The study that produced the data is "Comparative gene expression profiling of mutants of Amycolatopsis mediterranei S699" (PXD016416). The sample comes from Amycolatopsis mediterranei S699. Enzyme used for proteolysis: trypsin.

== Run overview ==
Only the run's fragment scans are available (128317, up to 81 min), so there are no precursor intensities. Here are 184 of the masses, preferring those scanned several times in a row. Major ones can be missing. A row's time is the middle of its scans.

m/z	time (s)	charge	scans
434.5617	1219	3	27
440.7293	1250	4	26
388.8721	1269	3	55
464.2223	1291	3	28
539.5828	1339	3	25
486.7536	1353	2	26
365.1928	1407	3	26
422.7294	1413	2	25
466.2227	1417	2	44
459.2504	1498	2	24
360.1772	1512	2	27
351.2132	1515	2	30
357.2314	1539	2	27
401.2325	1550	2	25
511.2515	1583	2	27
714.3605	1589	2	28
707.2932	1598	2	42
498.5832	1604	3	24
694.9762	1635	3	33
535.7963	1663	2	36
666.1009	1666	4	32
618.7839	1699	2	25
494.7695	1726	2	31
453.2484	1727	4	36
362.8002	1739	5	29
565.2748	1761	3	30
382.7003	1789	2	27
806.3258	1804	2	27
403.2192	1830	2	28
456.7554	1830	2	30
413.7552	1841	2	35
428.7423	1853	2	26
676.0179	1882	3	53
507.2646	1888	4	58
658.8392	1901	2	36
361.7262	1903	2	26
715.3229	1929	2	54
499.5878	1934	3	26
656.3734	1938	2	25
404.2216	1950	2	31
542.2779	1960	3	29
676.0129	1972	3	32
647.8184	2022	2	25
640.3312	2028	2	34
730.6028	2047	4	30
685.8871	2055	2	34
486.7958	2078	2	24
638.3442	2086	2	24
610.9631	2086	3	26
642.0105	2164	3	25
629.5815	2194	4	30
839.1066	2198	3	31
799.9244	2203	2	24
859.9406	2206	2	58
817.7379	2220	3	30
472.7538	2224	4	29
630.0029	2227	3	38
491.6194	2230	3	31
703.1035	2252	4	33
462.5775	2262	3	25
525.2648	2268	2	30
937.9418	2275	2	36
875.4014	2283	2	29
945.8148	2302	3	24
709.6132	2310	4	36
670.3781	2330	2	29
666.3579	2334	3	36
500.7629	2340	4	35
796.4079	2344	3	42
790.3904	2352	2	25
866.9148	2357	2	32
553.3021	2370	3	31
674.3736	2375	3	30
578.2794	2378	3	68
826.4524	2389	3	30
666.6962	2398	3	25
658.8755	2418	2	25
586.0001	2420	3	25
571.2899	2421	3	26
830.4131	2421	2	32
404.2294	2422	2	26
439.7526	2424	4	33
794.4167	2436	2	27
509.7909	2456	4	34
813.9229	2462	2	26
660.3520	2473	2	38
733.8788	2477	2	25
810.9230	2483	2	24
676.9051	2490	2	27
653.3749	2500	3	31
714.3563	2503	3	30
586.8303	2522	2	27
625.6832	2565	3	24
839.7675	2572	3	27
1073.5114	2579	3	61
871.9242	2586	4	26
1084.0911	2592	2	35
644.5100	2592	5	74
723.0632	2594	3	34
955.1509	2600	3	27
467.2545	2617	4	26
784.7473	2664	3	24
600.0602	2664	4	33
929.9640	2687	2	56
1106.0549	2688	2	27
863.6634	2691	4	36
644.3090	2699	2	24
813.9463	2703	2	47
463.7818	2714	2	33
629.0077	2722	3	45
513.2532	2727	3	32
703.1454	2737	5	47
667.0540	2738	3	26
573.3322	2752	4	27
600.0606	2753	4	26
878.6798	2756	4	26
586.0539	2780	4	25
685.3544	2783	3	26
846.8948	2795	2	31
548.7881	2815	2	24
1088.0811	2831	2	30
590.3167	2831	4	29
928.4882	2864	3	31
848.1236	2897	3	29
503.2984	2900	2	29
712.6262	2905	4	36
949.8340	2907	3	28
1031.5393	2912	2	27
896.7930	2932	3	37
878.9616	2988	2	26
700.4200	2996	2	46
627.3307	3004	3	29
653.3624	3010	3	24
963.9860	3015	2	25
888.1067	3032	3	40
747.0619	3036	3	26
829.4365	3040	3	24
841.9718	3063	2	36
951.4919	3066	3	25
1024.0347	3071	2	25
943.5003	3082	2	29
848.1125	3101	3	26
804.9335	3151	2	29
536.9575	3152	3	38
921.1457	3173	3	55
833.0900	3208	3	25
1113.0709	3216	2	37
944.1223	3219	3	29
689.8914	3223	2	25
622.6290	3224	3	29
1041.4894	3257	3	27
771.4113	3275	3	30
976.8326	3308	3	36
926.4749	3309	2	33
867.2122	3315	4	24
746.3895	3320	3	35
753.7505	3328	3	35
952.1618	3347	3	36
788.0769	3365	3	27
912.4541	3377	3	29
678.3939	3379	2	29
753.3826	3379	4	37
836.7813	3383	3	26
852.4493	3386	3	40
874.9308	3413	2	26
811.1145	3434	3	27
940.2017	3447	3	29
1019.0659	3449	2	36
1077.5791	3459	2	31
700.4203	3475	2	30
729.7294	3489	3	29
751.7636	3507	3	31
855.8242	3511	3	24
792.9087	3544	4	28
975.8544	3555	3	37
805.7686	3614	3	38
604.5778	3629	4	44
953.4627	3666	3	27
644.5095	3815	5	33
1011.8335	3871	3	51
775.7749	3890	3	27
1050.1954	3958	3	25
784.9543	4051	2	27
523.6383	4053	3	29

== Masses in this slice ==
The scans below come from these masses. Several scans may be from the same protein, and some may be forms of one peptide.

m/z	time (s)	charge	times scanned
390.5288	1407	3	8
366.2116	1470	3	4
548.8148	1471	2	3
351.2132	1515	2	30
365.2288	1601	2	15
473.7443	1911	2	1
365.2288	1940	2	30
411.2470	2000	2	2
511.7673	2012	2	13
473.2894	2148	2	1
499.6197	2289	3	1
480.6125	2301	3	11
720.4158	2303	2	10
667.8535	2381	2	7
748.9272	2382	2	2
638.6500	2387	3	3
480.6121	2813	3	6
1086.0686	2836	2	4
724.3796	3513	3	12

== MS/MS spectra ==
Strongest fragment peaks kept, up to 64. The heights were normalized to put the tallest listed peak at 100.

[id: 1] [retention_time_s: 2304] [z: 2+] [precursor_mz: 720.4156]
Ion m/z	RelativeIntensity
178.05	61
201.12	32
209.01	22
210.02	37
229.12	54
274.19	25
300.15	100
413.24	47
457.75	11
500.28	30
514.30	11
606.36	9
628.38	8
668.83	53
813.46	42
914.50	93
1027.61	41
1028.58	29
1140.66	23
Top candidate: DLALITGQKPEVR (confident, 99%)
Source protein: Large ribosomal subunit protein uL5 (rplE, A0A9R0NRD2)
Peak annotations: 201.12 = a2; 229.12 = b2; 274.19 = y2; 300.15 = b3; 413.24 = b4; 457.75 = y8++; 500.28 = y4; 514.30 = y9++; 606.36 = y11++; 628.38 = y5; 813.46 = y7; 914.50 = y8; 1027.61 = y9; 1140.66 = y10

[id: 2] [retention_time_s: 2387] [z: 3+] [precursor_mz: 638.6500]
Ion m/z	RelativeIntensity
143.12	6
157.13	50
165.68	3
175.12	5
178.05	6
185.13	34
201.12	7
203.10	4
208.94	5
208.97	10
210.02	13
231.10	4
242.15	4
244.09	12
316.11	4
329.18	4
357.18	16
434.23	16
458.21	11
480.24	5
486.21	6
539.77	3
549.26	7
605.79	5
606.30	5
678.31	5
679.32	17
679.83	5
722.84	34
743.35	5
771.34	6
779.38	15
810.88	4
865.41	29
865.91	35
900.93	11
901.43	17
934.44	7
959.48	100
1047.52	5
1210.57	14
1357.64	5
Top candidate: LAGDISFGGHPALEDSATR (confident, 99%)
Source protein: Acyl-CoA dehydrogenase (RAM_36770, A0A9R0UCJ2)
Peak annotations: 157.13 = a2; 175.12 = y1; 185.13 = b2; 201.12 = int. IS; 242.15 = b3; 244.09 = int. AGD; 329.18 = a4; 357.18 = b4; 434.23 = y4; 480.24 = y9++; 539.77 = y10-H2O++; 549.26 = y5; 605.79 = y12++; 678.31 = y6; 679.32 = y13++; 722.84 = y14++; 779.38 = y15++; 810.88 = b17-H2O++; 865.41 = y17++; 865.91 = y17++ M+1; 900.93 = y18++; 901.43 = y18++ M+1; 959.48 = y9; 1210.57 = y12; 1357.64 = y13

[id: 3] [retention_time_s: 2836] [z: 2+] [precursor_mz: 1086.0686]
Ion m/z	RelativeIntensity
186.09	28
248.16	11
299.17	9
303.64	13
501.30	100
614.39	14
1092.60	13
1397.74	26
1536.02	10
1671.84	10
Top candidate: GQLQAEFSFANVHQIPGVTK (probable, 90%)
Source protein: Large ribosomal subunit protein uL5 (rplE, A0A9R0NRD2)
Peak annotations: 186.09 = b2; 248.16 = y2; 299.17 = b3; 501.30 = y5; 614.39 = y6

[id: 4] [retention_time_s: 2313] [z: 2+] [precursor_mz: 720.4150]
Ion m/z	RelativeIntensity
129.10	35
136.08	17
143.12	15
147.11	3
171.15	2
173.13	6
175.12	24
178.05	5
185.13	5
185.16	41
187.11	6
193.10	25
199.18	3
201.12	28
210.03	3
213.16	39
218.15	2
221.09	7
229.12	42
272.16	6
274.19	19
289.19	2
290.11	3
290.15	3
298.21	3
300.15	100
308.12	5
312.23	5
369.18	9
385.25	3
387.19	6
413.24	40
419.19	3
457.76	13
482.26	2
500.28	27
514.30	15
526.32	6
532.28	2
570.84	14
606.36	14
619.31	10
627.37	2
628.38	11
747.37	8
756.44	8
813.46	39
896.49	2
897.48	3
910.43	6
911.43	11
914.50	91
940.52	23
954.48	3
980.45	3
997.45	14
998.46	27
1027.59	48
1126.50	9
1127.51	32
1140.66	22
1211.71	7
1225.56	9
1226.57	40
The same precursor as scan 1 and at about the same time. The peaks in common include scan 1's y4, y7, y8, y8++, y9, y9++, y10 and y11++.
Top candidate: DLALITGQKPEVR (confident, 99%)
Source protein: Large ribosomal subunit protein uL5 (rplE, A0A9R0NRD2)
Peak annotations: 175.12 = y1; 185.13 = int. LA; 201.12 = a2; 229.12 = b2; 272.16 = a3; 274.19 = y2; 298.21 = int. LAL; 300.15 = b3; 385.25 = a4; 413.24 = b4; 457.76 = y8++; 500.28 = y4; 514.30 = y9++; 526.32 = b5; 570.84 = y10++; 606.36 = y11++; 627.37 = b6; 756.44 = y6; 813.46 = y7; 896.49 = y8-H2O; 897.48 = y8-NH3; 914.50 = y8; 1027.59 = y9; 1140.66 = y10; 1211.71 = y11
Probable second peptide in the scan: IVVESYQSLEDR [z=2] - 213.16 = b2; 290.15 = y2; 312.23 = b3; 419.19 = y3; 619.31 = y5; 747.37 = y6; 910.43 = y7; 1126.50 = y9; 1225.56 = y10

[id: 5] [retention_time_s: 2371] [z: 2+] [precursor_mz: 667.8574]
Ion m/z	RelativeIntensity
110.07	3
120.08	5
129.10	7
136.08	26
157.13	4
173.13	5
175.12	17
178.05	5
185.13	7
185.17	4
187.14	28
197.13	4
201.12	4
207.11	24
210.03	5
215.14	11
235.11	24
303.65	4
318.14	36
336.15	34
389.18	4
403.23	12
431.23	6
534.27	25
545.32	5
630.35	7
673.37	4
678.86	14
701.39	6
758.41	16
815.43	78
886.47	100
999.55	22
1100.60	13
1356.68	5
Top candidate: AYTIAGGANEVLR (confident, 99%)
Source protein: Acyl-CoA dehydrogenase (RAM_36770, A0A9R0UCJ2)
Peak annotations: 136.08 = Imm-Y; 157.13 = int. IA-CO; 175.12 = y1; 185.13 = int. IA; 187.14 = int. TI-CO; 197.13 = int. TI-H2O; 207.11 = a2; 215.14 = int. TI; 235.11 = b2; 318.14 = b3-H2O; 336.15 = b3; 431.23 = b4-H2O; 630.35 = y5; 701.39 = y6; 758.41 = y7; 815.43 = y8; 886.47 = y9; 999.55 = y10; 1100.60 = y11

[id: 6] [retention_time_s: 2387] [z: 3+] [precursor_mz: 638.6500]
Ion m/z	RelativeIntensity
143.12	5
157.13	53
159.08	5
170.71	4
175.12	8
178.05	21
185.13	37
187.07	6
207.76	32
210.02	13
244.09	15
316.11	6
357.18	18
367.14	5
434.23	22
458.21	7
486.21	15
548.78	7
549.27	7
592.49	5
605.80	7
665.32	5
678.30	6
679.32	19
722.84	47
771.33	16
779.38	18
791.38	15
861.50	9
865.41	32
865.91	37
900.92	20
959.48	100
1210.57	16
Same precursor as scan 2 and at about the same time. The peaks in common include scan 2's y9, y12, y12++, y13++, y14++, y15++, y17++ and y18++.
Top candidate: LAGDISFGGHPALEDSATR (confident, 99%)
Source protein: Acyl-CoA dehydrogenase (RAM_36770, A0A9R0UCJ2)
Peak annotations: 157.13 = a2; 159.08 = int. SA; 175.12 = y1; 185.13 = b2; 244.09 = int. AGD; 357.18 = b4; 434.23 = y4; 548.78 = y10++; 549.27 = y5; 605.80 = y12++; 678.30 = y6; 679.32 = y13++; 722.84 = y14++; 779.38 = y15++; 791.38 = y7; 865.41 = y17++; 900.92 = y18++; 959.48 = y9; 1210.57 = y12

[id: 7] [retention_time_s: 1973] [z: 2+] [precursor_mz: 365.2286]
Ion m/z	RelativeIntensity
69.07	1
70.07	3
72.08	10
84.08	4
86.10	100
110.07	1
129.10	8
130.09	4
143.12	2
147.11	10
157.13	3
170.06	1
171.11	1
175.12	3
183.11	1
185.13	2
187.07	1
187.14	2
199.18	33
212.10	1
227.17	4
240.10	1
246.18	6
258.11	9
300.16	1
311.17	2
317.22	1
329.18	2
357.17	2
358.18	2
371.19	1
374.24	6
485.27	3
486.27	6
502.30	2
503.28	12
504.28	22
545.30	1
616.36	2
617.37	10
Top candidate: LIEGAVK (confident, 99%)
Source protein: Large ribosomal subunit protein uL5 (rplE, A0A9R0NRD2)
Peak annotations: 72.08 = Imm-V; 84.08 = Imm-K-NH3; 86.10 = Imm-L/I; 129.10 = y1-H2O; 130.09 = y1-NH3; 143.12 = int. AV-CO; 147.11 = y1; 171.11 = int. AV; 187.07 = int. EG; 199.18 = a2; 227.17 = b2; 240.10 = int. EGA-H2O; 246.18 = y2; 258.11 = int. EGA; 300.16 = int. IEG; 317.22 = y3; 357.17 = int. EGAV; 371.19 = int. IEGA; 374.24 = y4; 485.27 = y5-H2O; 503.28 = y5; 616.36 = y6

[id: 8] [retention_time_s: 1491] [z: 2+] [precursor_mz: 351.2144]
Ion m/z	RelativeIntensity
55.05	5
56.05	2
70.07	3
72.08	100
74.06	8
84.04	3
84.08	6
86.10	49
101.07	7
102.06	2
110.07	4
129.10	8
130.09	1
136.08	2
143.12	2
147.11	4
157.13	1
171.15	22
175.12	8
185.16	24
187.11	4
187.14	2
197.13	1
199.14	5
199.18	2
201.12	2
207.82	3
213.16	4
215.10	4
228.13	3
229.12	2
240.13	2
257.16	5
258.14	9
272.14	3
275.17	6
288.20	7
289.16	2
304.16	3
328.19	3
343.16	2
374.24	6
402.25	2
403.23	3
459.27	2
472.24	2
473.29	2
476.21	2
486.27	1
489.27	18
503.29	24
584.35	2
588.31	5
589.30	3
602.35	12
Top candidate: no peptide assigned

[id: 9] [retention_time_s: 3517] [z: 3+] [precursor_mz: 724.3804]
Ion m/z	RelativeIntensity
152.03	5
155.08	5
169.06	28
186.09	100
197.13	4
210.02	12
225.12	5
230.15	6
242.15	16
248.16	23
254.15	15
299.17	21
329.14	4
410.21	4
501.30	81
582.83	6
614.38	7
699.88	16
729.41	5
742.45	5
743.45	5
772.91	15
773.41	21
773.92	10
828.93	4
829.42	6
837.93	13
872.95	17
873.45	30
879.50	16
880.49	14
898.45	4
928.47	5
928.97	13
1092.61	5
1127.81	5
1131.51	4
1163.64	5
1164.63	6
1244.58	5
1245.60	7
Same neutral mass as scan 3, in a different charge state, but 11 min later. The peaks in common include scan 3's b2, b3, y2, y5 and y6.
Top candidate: GQLQAEFSFANVHQIPGVTK (confident, 99%)
Source protein: Large ribosomal subunit protein uL5 (rplE, A0A9R0NRD2)
Peak annotations: 155.08 = int. PG; 169.06 = b2-NH3; 186.09 = b2; 230.15 = y2-H2O; 242.15 = y5-H2O++; 248.16 = y2; 254.15 = int. PGV; 299.17 = b3; 329.14 = int. QAE; 410.21 = b4-NH3; 501.30 = y5; 614.38 = y6; 742.45 = y7; 772.91 = y14++; 773.41 = y14++ M+1; 828.93 = y15-NH3++; 829.42 = y15-NH3++ M+1; 872.95 = y16++; 873.45 = y16++ M+1; 879.50 = y8; 928.47 = y17-NH3++; 1092.61 = y10; 1163.64 = y11

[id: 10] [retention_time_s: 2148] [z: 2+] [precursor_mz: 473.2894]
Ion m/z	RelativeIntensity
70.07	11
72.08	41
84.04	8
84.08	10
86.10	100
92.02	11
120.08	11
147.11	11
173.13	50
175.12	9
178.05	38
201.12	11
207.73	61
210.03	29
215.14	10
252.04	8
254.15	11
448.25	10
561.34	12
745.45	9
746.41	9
Top candidate: LSALLTTAR (likely, 70%); or none of these (unlikely, 30%)
Source protein: SARP family transcriptional regulator fused with ATPase domain (RAM_41870, A0A9R0UDD7), if the peptide is right
Peak annotations: 86.10 = Imm-L/I; 173.13 = a2; 175.12 = y1; 201.12 = b2; 215.14 = int. LT; 254.15 = b3-H2O; 448.25 = y4; 561.34 = y5; 745.45 = y7

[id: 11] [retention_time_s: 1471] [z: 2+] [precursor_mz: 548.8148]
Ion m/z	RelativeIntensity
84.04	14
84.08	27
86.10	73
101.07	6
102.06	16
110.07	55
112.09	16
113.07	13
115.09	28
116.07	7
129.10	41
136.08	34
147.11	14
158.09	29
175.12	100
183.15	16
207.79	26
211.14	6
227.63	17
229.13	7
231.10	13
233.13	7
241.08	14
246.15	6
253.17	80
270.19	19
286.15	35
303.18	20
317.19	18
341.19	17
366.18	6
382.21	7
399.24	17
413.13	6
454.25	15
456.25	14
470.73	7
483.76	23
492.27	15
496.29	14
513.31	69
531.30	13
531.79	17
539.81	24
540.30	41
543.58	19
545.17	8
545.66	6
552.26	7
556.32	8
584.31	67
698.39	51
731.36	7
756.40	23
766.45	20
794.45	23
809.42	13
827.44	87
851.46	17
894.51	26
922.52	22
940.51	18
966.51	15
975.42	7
Top candidate: LREGQPIGAR (confident, 99%)
Source protein: Large ribosomal subunit protein uL5 (rplE, A0A9R0NRD2)
Peak annotations: 84.04 = Imm-E-H2O; 86.10 = Imm-L/I; 101.07 = Imm-Q; 102.06 = Imm-E; 112.09 = Imm-R-NH3; 158.09 = y1-NH3; 175.12 = y1; 183.15 = int. PI-CO; 211.14 = int. PI; 229.13 = y2-NH3; 246.15 = y2; 253.17 = b2-NH3; 270.19 = b2; 286.15 = y3-NH3; 303.18 = y3; 341.19 = b6++; 382.21 = b3-NH3; 399.24 = b3; 456.25 = b4; 483.76 = y9-NH3++; 492.27 = y9++; 496.29 = y5-NH3; 513.31 = y5; 539.81 = prec-H2O++; 540.30 = prec-NH3++; 556.32 = a5; 584.31 = b5; 698.39 = y7; 766.45 = a7; 794.45 = b7; 809.42 = y8-H2O; 827.44 = y8; 851.46 = b8; 894.51 = a9; 922.52 = b9; 966.51 = y9-NH3

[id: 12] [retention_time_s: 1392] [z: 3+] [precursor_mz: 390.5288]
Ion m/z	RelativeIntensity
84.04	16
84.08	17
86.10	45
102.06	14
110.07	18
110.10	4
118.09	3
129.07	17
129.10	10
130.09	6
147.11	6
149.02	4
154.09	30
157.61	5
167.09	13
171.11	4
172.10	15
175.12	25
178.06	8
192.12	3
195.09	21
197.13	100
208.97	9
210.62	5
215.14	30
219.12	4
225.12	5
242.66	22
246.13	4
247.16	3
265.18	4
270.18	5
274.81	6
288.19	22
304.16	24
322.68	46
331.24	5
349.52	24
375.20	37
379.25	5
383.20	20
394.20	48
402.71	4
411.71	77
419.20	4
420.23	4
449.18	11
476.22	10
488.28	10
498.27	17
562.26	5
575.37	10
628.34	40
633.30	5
Top candidate: not identified

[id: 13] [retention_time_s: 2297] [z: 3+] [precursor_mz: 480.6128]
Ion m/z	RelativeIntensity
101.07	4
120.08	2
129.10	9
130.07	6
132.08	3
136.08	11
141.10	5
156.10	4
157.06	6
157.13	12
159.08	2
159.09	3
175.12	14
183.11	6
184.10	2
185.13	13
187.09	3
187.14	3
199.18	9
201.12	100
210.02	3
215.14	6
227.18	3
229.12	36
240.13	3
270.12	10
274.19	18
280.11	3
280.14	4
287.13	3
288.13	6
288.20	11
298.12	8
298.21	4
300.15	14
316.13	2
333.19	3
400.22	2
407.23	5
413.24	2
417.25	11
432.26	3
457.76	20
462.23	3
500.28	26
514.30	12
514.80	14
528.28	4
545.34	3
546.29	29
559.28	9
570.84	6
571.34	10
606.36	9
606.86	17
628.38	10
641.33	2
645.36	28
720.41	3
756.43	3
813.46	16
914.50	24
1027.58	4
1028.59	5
The same neutral mass as scan 1, in a different charge state and at about the same time. Shared peaks include that scan's y2, y4, y5, y7, y8, y8++, y9++ and y11++.
Top candidate: DLALITGQKPEVR (confident, 99%)
Source protein: Large ribosomal subunit protein uL5 (rplE, A0A9R0NRD2)
Peak annotations: 101.07 = Imm-Q; 157.13 = int. LA-CO; 159.08 = int. TG; 175.12 = y1; 185.13 = int. LA; 187.14 = int. IT-CO; 199.18 = int. LI-CO; 201.12 = a2; 215.14 = int. IT; 227.18 = int. LI; 229.12 = b2; 274.19 = y2; 287.13 = int. TGQ; 298.21 = int. LAL; 300.15 = b3; 400.22 = int. ITGQ; 407.23 = y7++; 413.24 = b4; 457.76 = y8++; 500.28 = y4; 514.30 = y9++; 514.80 = y9++ M+1; 570.84 = y10++; 606.36 = y11++; 628.38 = y5; 756.43 = y6; 813.46 = y7; 914.50 = y8; 1027.58 = y9; 1028.59 = y9 M+1

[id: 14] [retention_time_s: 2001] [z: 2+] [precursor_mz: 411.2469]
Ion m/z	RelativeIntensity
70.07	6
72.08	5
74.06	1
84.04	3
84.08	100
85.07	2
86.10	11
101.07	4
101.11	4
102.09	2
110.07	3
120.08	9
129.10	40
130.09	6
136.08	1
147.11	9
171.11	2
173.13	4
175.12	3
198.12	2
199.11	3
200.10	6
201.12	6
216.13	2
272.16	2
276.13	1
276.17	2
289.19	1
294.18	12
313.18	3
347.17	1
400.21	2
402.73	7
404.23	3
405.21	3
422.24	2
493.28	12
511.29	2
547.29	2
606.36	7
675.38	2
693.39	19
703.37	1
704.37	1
Top candidate: KSIAQFK (confident, 99%)
Source protein: Large ribosomal subunit protein uL5 (rplE, A0A9R0NRD2)
Peak annotations: 84.04 = Imm-Q-NH3; 84.08 = Imm-K-NH3; 86.10 = Imm-L/I; 101.07 = Imm-Q; 101.11 = a1; 120.08 = Imm-F; 129.10 = y1-H2O; 130.09 = y1-NH3; 147.11 = y1; 198.12 = b2-H2O; 199.11 = b2-NH3; 216.13 = b2; 272.16 = int. SIA; 276.17 = y2-H2O; 294.18 = y2; 313.18 = int. IAQ; 347.17 = int. AQF; 402.73 = prec-NH3++; 404.23 = y3-H2O; 405.21 = y3-NH3; 422.24 = y3; 493.28 = y4; 511.29 = b5-NH3; 606.36 = y5; 675.38 = b6; 693.39 = y6

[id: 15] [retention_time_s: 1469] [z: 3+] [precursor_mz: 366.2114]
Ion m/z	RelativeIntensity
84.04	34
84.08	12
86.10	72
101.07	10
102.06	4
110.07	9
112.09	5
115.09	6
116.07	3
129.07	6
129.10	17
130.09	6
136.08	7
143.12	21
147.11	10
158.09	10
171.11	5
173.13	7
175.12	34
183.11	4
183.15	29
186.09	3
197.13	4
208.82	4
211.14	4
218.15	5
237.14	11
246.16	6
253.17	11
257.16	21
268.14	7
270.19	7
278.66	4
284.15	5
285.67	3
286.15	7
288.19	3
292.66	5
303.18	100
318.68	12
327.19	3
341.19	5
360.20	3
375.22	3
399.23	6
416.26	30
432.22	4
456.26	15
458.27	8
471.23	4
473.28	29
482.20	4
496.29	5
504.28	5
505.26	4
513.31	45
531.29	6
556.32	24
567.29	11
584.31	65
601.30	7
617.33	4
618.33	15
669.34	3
Same neutral mass as scan 11, at another charge and at about the same time. The peaks in common include scan 11's b3, b4, b5, b6++, y1, y2, y3 and y5.
Top candidate: LREGQPIGAR (confident, 99%)
Source protein: Large ribosomal subunit protein uL5 (rplE, A0A9R0NRD2)
Peak annotations: 84.04 = Imm-E-H2O; 86.10 = Imm-L/I; 101.07 = Imm-Q; 102.06 = Imm-E; 112.09 = Imm-R-NH3; 129.07 = int. GA; 143.12 = int. IG-CO; 158.09 = y1-NH3; 171.11 = int. IG; 175.12 = y1; 183.15 = int. PI-CO; 186.09 = int. GQ; 211.14 = int. PI; 246.16 = y2; 253.17 = b2-NH3; 257.16 = y5++; 270.19 = b2; 284.15 = b5-NH3++; 286.15 = y3-NH3; 292.66 = b5++; 303.18 = y3; 341.19 = b6++; 399.23 = b3; 416.26 = y4; 456.26 = b4; 471.23 = int. REGQ; 496.29 = y5-NH3; 513.31 = y5; 556.32 = a5; 567.29 = b5-NH3; 584.31 = b5

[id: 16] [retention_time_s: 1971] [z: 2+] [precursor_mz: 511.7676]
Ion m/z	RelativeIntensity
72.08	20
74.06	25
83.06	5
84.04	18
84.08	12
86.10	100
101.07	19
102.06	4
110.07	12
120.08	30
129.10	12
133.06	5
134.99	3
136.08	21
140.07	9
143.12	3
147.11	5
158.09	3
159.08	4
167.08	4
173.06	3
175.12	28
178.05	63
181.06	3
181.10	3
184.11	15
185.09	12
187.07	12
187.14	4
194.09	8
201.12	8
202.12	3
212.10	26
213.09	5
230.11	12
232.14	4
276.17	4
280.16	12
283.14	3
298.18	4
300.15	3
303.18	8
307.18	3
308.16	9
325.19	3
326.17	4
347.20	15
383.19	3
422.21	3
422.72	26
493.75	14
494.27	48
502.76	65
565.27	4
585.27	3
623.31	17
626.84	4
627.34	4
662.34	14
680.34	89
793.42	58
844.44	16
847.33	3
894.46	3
Top candidate: QTIGEFATR (confident, 99%)
Source protein: Acyl-CoA dehydrogenase (RAM_36770, A0A9R0UCJ2)
Peak annotations: 74.06 = Imm-T; 84.04 = Imm-E-H2O; 86.10 = Imm-L/I; 101.07 = a1; 102.06 = Imm-E; 120.08 = Imm-F; 158.09 = y1-NH3; 159.08 = int. GE-CO; 175.12 = y1; 187.07 = int. GE; 202.12 = a2; 212.10 = b2-H2O; 213.09 = b2-NH3; 230.11 = b2; 276.17 = y2; 300.15 = int. IGE; 325.19 = b3-H2O; 326.17 = b3-NH3; 347.20 = y3; 383.19 = b4-NH3; 494.27 = y4; 502.76 = prec-H2O++; 623.31 = y5; 680.34 = y6; 793.42 = y7; 894.46 = y8

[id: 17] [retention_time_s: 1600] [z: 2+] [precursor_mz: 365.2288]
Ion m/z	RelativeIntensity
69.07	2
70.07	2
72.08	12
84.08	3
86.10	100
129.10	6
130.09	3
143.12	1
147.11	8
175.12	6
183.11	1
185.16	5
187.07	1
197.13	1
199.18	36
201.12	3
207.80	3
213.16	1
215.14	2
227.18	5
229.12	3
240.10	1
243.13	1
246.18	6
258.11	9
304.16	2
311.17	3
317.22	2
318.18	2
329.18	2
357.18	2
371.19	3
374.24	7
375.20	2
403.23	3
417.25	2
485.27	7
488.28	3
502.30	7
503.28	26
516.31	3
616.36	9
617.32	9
Same precursor as scan 7, but 6 min earlier. Recurring here: scan 7's b2, y1, y2, y3, y4, y5 and y6.
Top candidate: LIEGAVK (confident, 99%)
Source protein: Large ribosomal subunit protein uL5 (rplE, A0A9R0NRD2)
Peak annotations: 72.08 = Imm-V; 84.08 = Imm-K-NH3; 86.10 = Imm-L/I; 129.10 = y1-H2O; 130.09 = y1-NH3; 147.11 = y1; 187.07 = int. EG; 199.18 = a2; 215.14 = int. IE-CO; 227.18 = b2; 240.10 = int. EGA-H2O; 243.13 = int. IE; 246.18 = y2; 258.11 = int. EGA; 317.22 = y3; 357.18 = int. EGAV; 371.19 = int. IEGA; 374.24 = y4; 485.27 = y5-H2O; 503.28 = y5; 616.36 = y6

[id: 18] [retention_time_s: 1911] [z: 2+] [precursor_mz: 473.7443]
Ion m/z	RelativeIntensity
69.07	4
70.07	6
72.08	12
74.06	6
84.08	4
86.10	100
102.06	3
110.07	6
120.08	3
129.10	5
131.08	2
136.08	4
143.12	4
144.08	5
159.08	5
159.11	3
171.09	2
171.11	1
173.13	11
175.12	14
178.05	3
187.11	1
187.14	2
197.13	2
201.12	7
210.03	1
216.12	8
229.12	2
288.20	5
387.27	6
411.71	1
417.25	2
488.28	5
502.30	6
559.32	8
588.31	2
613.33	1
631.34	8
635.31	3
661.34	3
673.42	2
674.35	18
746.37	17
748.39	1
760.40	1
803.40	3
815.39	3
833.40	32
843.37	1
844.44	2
Top candidate: ISDEDLVR (confident, 99%)
Source protein: Glycosyl transferase (RAM_02810, A0A9R0U5Z3)
Peak annotations: 72.08 = Imm-V; 86.10 = Imm-L/I; 102.06 = Imm-E; 173.13 = a2; 175.12 = y1; 201.12 = b2; 229.12 = int. DL; 387.27 = y3; 502.30 = y4; 613.33 = y5-H2O; 631.34 = y5; 746.37 = y6; 815.39 = y7-H2O; 833.40 = y7

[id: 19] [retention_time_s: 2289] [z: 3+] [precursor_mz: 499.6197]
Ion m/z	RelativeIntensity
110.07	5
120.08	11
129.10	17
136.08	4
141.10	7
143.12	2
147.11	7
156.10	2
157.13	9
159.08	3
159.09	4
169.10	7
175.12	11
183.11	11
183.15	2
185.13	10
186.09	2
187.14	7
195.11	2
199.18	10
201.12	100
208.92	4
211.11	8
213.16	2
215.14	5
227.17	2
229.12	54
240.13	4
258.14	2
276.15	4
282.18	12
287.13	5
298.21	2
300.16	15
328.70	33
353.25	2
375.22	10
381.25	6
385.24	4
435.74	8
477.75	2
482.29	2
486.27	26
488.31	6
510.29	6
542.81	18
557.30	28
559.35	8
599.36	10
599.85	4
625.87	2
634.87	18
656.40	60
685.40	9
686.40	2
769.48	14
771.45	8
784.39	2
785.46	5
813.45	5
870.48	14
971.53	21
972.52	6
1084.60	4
Compared with scan 1, this peptide measures about 57.02 Da heavier. Shared peaks include scan 1's b2 and b3. Shifted by that mass, divided by the ion's charge: that scan's y4 to 557.30, y5 to 685.40, y7 to 870.48, y8 to 971.53, y8++ to 486.27.
Top candidate: DLALITGQKPE[Carbamidomethyl]VR (likely, 70%); or none of these (unlikely, 30%)
Source protein: Large ribosomal subunit protein uL5 (rplE, A0A9R0NRD2), if the peptide is right
Peak annotations: 157.13 = int. LA-CO; 159.08 = int. TG; 175.12 = y1; 185.13 = int. LA; 186.09 = int. GQ; 187.14 = int. IT-CO; 199.18 = int. LI-CO; 201.12 = a2; 211.11 = b2-H2O; 215.14 = int. IT; 227.17 = int. LI; 229.12 = b2; 287.13 = int. TGQ; 298.21 = int. LAL; 300.16 = b3; 385.24 = int. LITG; 435.74 = y7++; 477.75 = y8-NH3++; 486.27 = y8++; 542.81 = y9++; 557.30 = y4; 599.36 = y10++; 625.87 = y11-H2O++; 634.87 = y11++; 685.40 = y5; 813.45 = y6; 870.48 = y7; 971.53 = y8; 1084.60 = y9

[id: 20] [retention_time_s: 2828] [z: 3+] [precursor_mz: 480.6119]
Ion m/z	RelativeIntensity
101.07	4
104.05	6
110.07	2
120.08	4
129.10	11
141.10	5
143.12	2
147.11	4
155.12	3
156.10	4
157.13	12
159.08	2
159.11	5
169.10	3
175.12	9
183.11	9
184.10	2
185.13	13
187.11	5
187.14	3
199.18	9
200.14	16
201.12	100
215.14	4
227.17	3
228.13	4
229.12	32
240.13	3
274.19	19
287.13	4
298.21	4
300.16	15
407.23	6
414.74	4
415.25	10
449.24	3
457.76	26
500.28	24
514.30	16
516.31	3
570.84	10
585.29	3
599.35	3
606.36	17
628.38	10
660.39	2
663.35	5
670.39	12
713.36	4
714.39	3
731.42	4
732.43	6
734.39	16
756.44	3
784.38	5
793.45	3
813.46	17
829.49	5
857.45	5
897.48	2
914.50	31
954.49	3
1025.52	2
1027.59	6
Same neutral mass as scan 4, at another charge, but 9 min later. Recurring here: that scan's y6, y7, y8, y8++, y9, y9++, y10++ and y11++.
Top candidate: DLALITGQKPEVR (confident, 99%)
Source protein: Large ribosomal subunit protein uL5 (rplE, A0A9R0NRD2)
Peak annotations: 101.07 = Imm-Q; 157.13 = int. LA-CO; 159.08 = int. TG; 175.12 = y1; 185.13 = int. LA; 187.14 = int. IT-CO; 199.18 = int. LI-CO; 201.12 = a2; 215.14 = int. IT; 227.17 = int. LI; 229.12 = b2; 274.19 = y2; 287.13 = int. TGQ; 298.21 = int. LAL; 300.16 = b3; 407.23 = y7++; 449.24 = y8-NH3++; 457.76 = y8++; 500.28 = y4; 514.30 = y9++; 570.84 = y10++; 606.36 = y11++; 628.38 = y5; 756.44 = y6; 813.46 = y7; 897.48 = y8-NH3; 914.50 = y8; 1027.59 = y9

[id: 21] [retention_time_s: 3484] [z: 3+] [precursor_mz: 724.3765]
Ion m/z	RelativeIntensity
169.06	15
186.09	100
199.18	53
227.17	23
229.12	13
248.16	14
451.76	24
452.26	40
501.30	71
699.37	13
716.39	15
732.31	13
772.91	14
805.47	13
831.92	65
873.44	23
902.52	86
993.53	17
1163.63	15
Same precursor as scan 9. Recurring here: scan 9's b2, y2, y5, y11 and y14++.
Top candidate: GQLQAEFSFANVHQIPGVTK (probable, 90%)
Source protein: Large ribosomal subunit protein uL5 (rplE, A0A9R0NRD2)
Peak annotations: 169.06 = b2-NH3; 186.09 = b2; 248.16 = y2; 501.30 = y5; 699.37 = y13++; 772.91 = y14++; 993.53 = y18++; 1163.63 = y11

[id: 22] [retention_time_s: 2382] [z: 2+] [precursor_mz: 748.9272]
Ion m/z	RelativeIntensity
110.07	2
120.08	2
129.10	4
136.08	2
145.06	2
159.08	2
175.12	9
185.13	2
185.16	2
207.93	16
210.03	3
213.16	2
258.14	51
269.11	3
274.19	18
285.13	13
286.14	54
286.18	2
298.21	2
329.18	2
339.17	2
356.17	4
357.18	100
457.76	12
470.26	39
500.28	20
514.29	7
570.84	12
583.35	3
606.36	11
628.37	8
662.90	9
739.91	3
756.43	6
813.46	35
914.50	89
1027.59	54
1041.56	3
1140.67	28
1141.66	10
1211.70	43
Compared with scan 1, this peptide measures about 57.02 Da heavier. Recurring here: scan 1's y5, y7, y8, y8++, y9, y9++, y10 and y11++. Shifted by that mass: that scan's b2 to 286.14, b3 to 357.18, b4 to 470.26.
Top candidate: D[Carbamidomethyl]LALITGQKPEVR (possible, 55%); or [Carbamidomethyl]-DLALITGQKPEVR (unlikely, 30%)
Positional isomers that this scan does not fully resolve.
Source protein: Large ribosomal subunit protein uL5 (rplE, A0A9R0NRD2)
Peak annotations, taking the likeliest candidate: 145.06 = a1; 159.08 = int. TG; 175.12 = y1; 185.13 = int. LA; 258.14 = a2; 274.19 = y2; 286.14 = b2; 298.21 = int. LAL; 329.18 = a3; 339.17 = b3-H2O; 357.18 = b3; 457.76 = y8++; 470.26 = b4; 500.28 = y4; 514.29 = y9++; 570.84 = y10++; 583.35 = b5; 606.36 = y11++; 628.37 = y5; 662.90 = y12++; 756.43 = y6; 813.46 = y7; 914.50 = y8; 1027.59 = y9; 1140.67 = y10; 1211.70 = y11

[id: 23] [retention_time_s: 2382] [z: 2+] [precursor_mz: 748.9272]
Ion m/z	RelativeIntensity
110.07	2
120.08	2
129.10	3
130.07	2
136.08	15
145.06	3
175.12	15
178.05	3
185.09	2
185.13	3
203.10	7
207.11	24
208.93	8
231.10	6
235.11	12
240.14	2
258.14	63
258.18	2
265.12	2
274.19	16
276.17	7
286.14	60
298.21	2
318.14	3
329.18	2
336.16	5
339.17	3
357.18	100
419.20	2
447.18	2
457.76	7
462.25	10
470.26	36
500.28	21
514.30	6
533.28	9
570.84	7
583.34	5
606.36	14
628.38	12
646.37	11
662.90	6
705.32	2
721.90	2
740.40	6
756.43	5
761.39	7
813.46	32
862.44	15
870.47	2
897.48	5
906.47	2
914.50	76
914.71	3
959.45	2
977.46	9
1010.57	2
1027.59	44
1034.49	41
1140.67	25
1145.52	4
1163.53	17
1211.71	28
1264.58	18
Against scan 1, the neutral mass is about 57.02 Da heavier. The peaks in common include scan 1's y5, y7, y8, y8++, y9, y9++, y10 and y11++. Moved by the same mass: scan 1's b2 to 286.14, b3 to 357.18, b4 to 470.26.
Top candidate: D[Carbamidomethyl]LALITGQKPEVR (possible, 50%); or [Carbamidomethyl]-DLALITGQKPEVR (unlikely, 35%)
Positional isomers that this scan does not fully resolve.
Source protein: Large ribosomal subunit protein uL5 (rplE, A0A9R0NRD2)
Peak annotations, taking the likeliest candidate: 145.06 = a1; 175.12 = y1; 185.13 = int. LA; 258.14 = a2; 274.19 = y2; 286.14 = b2; 298.21 = int. LAL; 329.18 = a3; 339.17 = b3-H2O; 357.18 = b3; 457.76 = y8++; 470.26 = b4; 500.28 = y4; 514.30 = y9++; 570.84 = y10++; 583.34 = b5; 606.36 = y11++; 628.38 = y5; 662.90 = y12++; 740.40 = prec-NH3++; 756.43 = y6; 813.46 = y7; 897.48 = y8-NH3; 914.50 = y8; 1010.57 = y9-NH3; 1027.59 = y9; 1140.67 = y10; 1211.71 = y11

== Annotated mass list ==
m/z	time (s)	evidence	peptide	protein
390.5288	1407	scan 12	unknown	-
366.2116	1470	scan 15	LREGQPIGAR	rplE
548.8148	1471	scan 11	LREGQPIGAR	rplE
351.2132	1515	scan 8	unknown	-
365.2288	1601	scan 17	LIEGAVK	rplE
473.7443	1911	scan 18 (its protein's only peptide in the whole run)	ISDEDLVR	Glycosyl transferase (A0A9R0U5Z3) (rests on one peptide)
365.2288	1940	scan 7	LIEGAVK	rplE
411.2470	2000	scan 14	KSIAQFK	rplE
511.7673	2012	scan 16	QTIGEFATR	Acyl-CoA dehydrogenase (A0A9R0UCJ2)
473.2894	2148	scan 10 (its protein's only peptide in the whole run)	LSALLTTAR (uncertain)	SARP family transcriptional regulator fused with ATPase domain (A0A9R0UDD7), if the peptide is right (rests on one peptide)
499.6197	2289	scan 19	DLALITGQKPE[Carbamidomethyl]VR (uncertain)	rplE, if the peptide is right
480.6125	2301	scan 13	DLALITGQKPEVR	rplE
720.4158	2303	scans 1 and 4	DLALITGQKPEVR	rplE
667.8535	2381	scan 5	AYTIAGGANEVLR	Acyl-CoA dehydrogenase (A0A9R0UCJ2)
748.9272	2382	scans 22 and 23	D[Carbamidomethyl]LALITGQKPEVR (site uncertain)	rplE
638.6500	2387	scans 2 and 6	LAGDISFGGHPALEDSATR	Acyl-CoA dehydrogenase (A0A9R0UCJ2)
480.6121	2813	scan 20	DLALITGQKPEVR	rplE
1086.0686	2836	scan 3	GQLQAEFSFANVHQIPGVTK	rplE
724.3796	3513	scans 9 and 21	GQLQAEFSFANVHQIPGVTK	rplE

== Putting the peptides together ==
- Scans 1, 3, 4, 7, 9, 11, 13, 14, 15, 17, 20, 21, 22 and 23: 5 peptides of Large ribosomal subunit protein uL5 (rplE, A0A9R0NRD2). These scans cover residues 21-40, 56-75 and 79-95 of its 187 residues. Scan 19 may belong here too.
- Scans 2, 5, 6 and 16: 3 peptides of Acyl-CoA dehydrogenase (RAM_36770, A0A9R0UCJ2). These scans cover residues 266-293 and 368-380 of its 402 residues.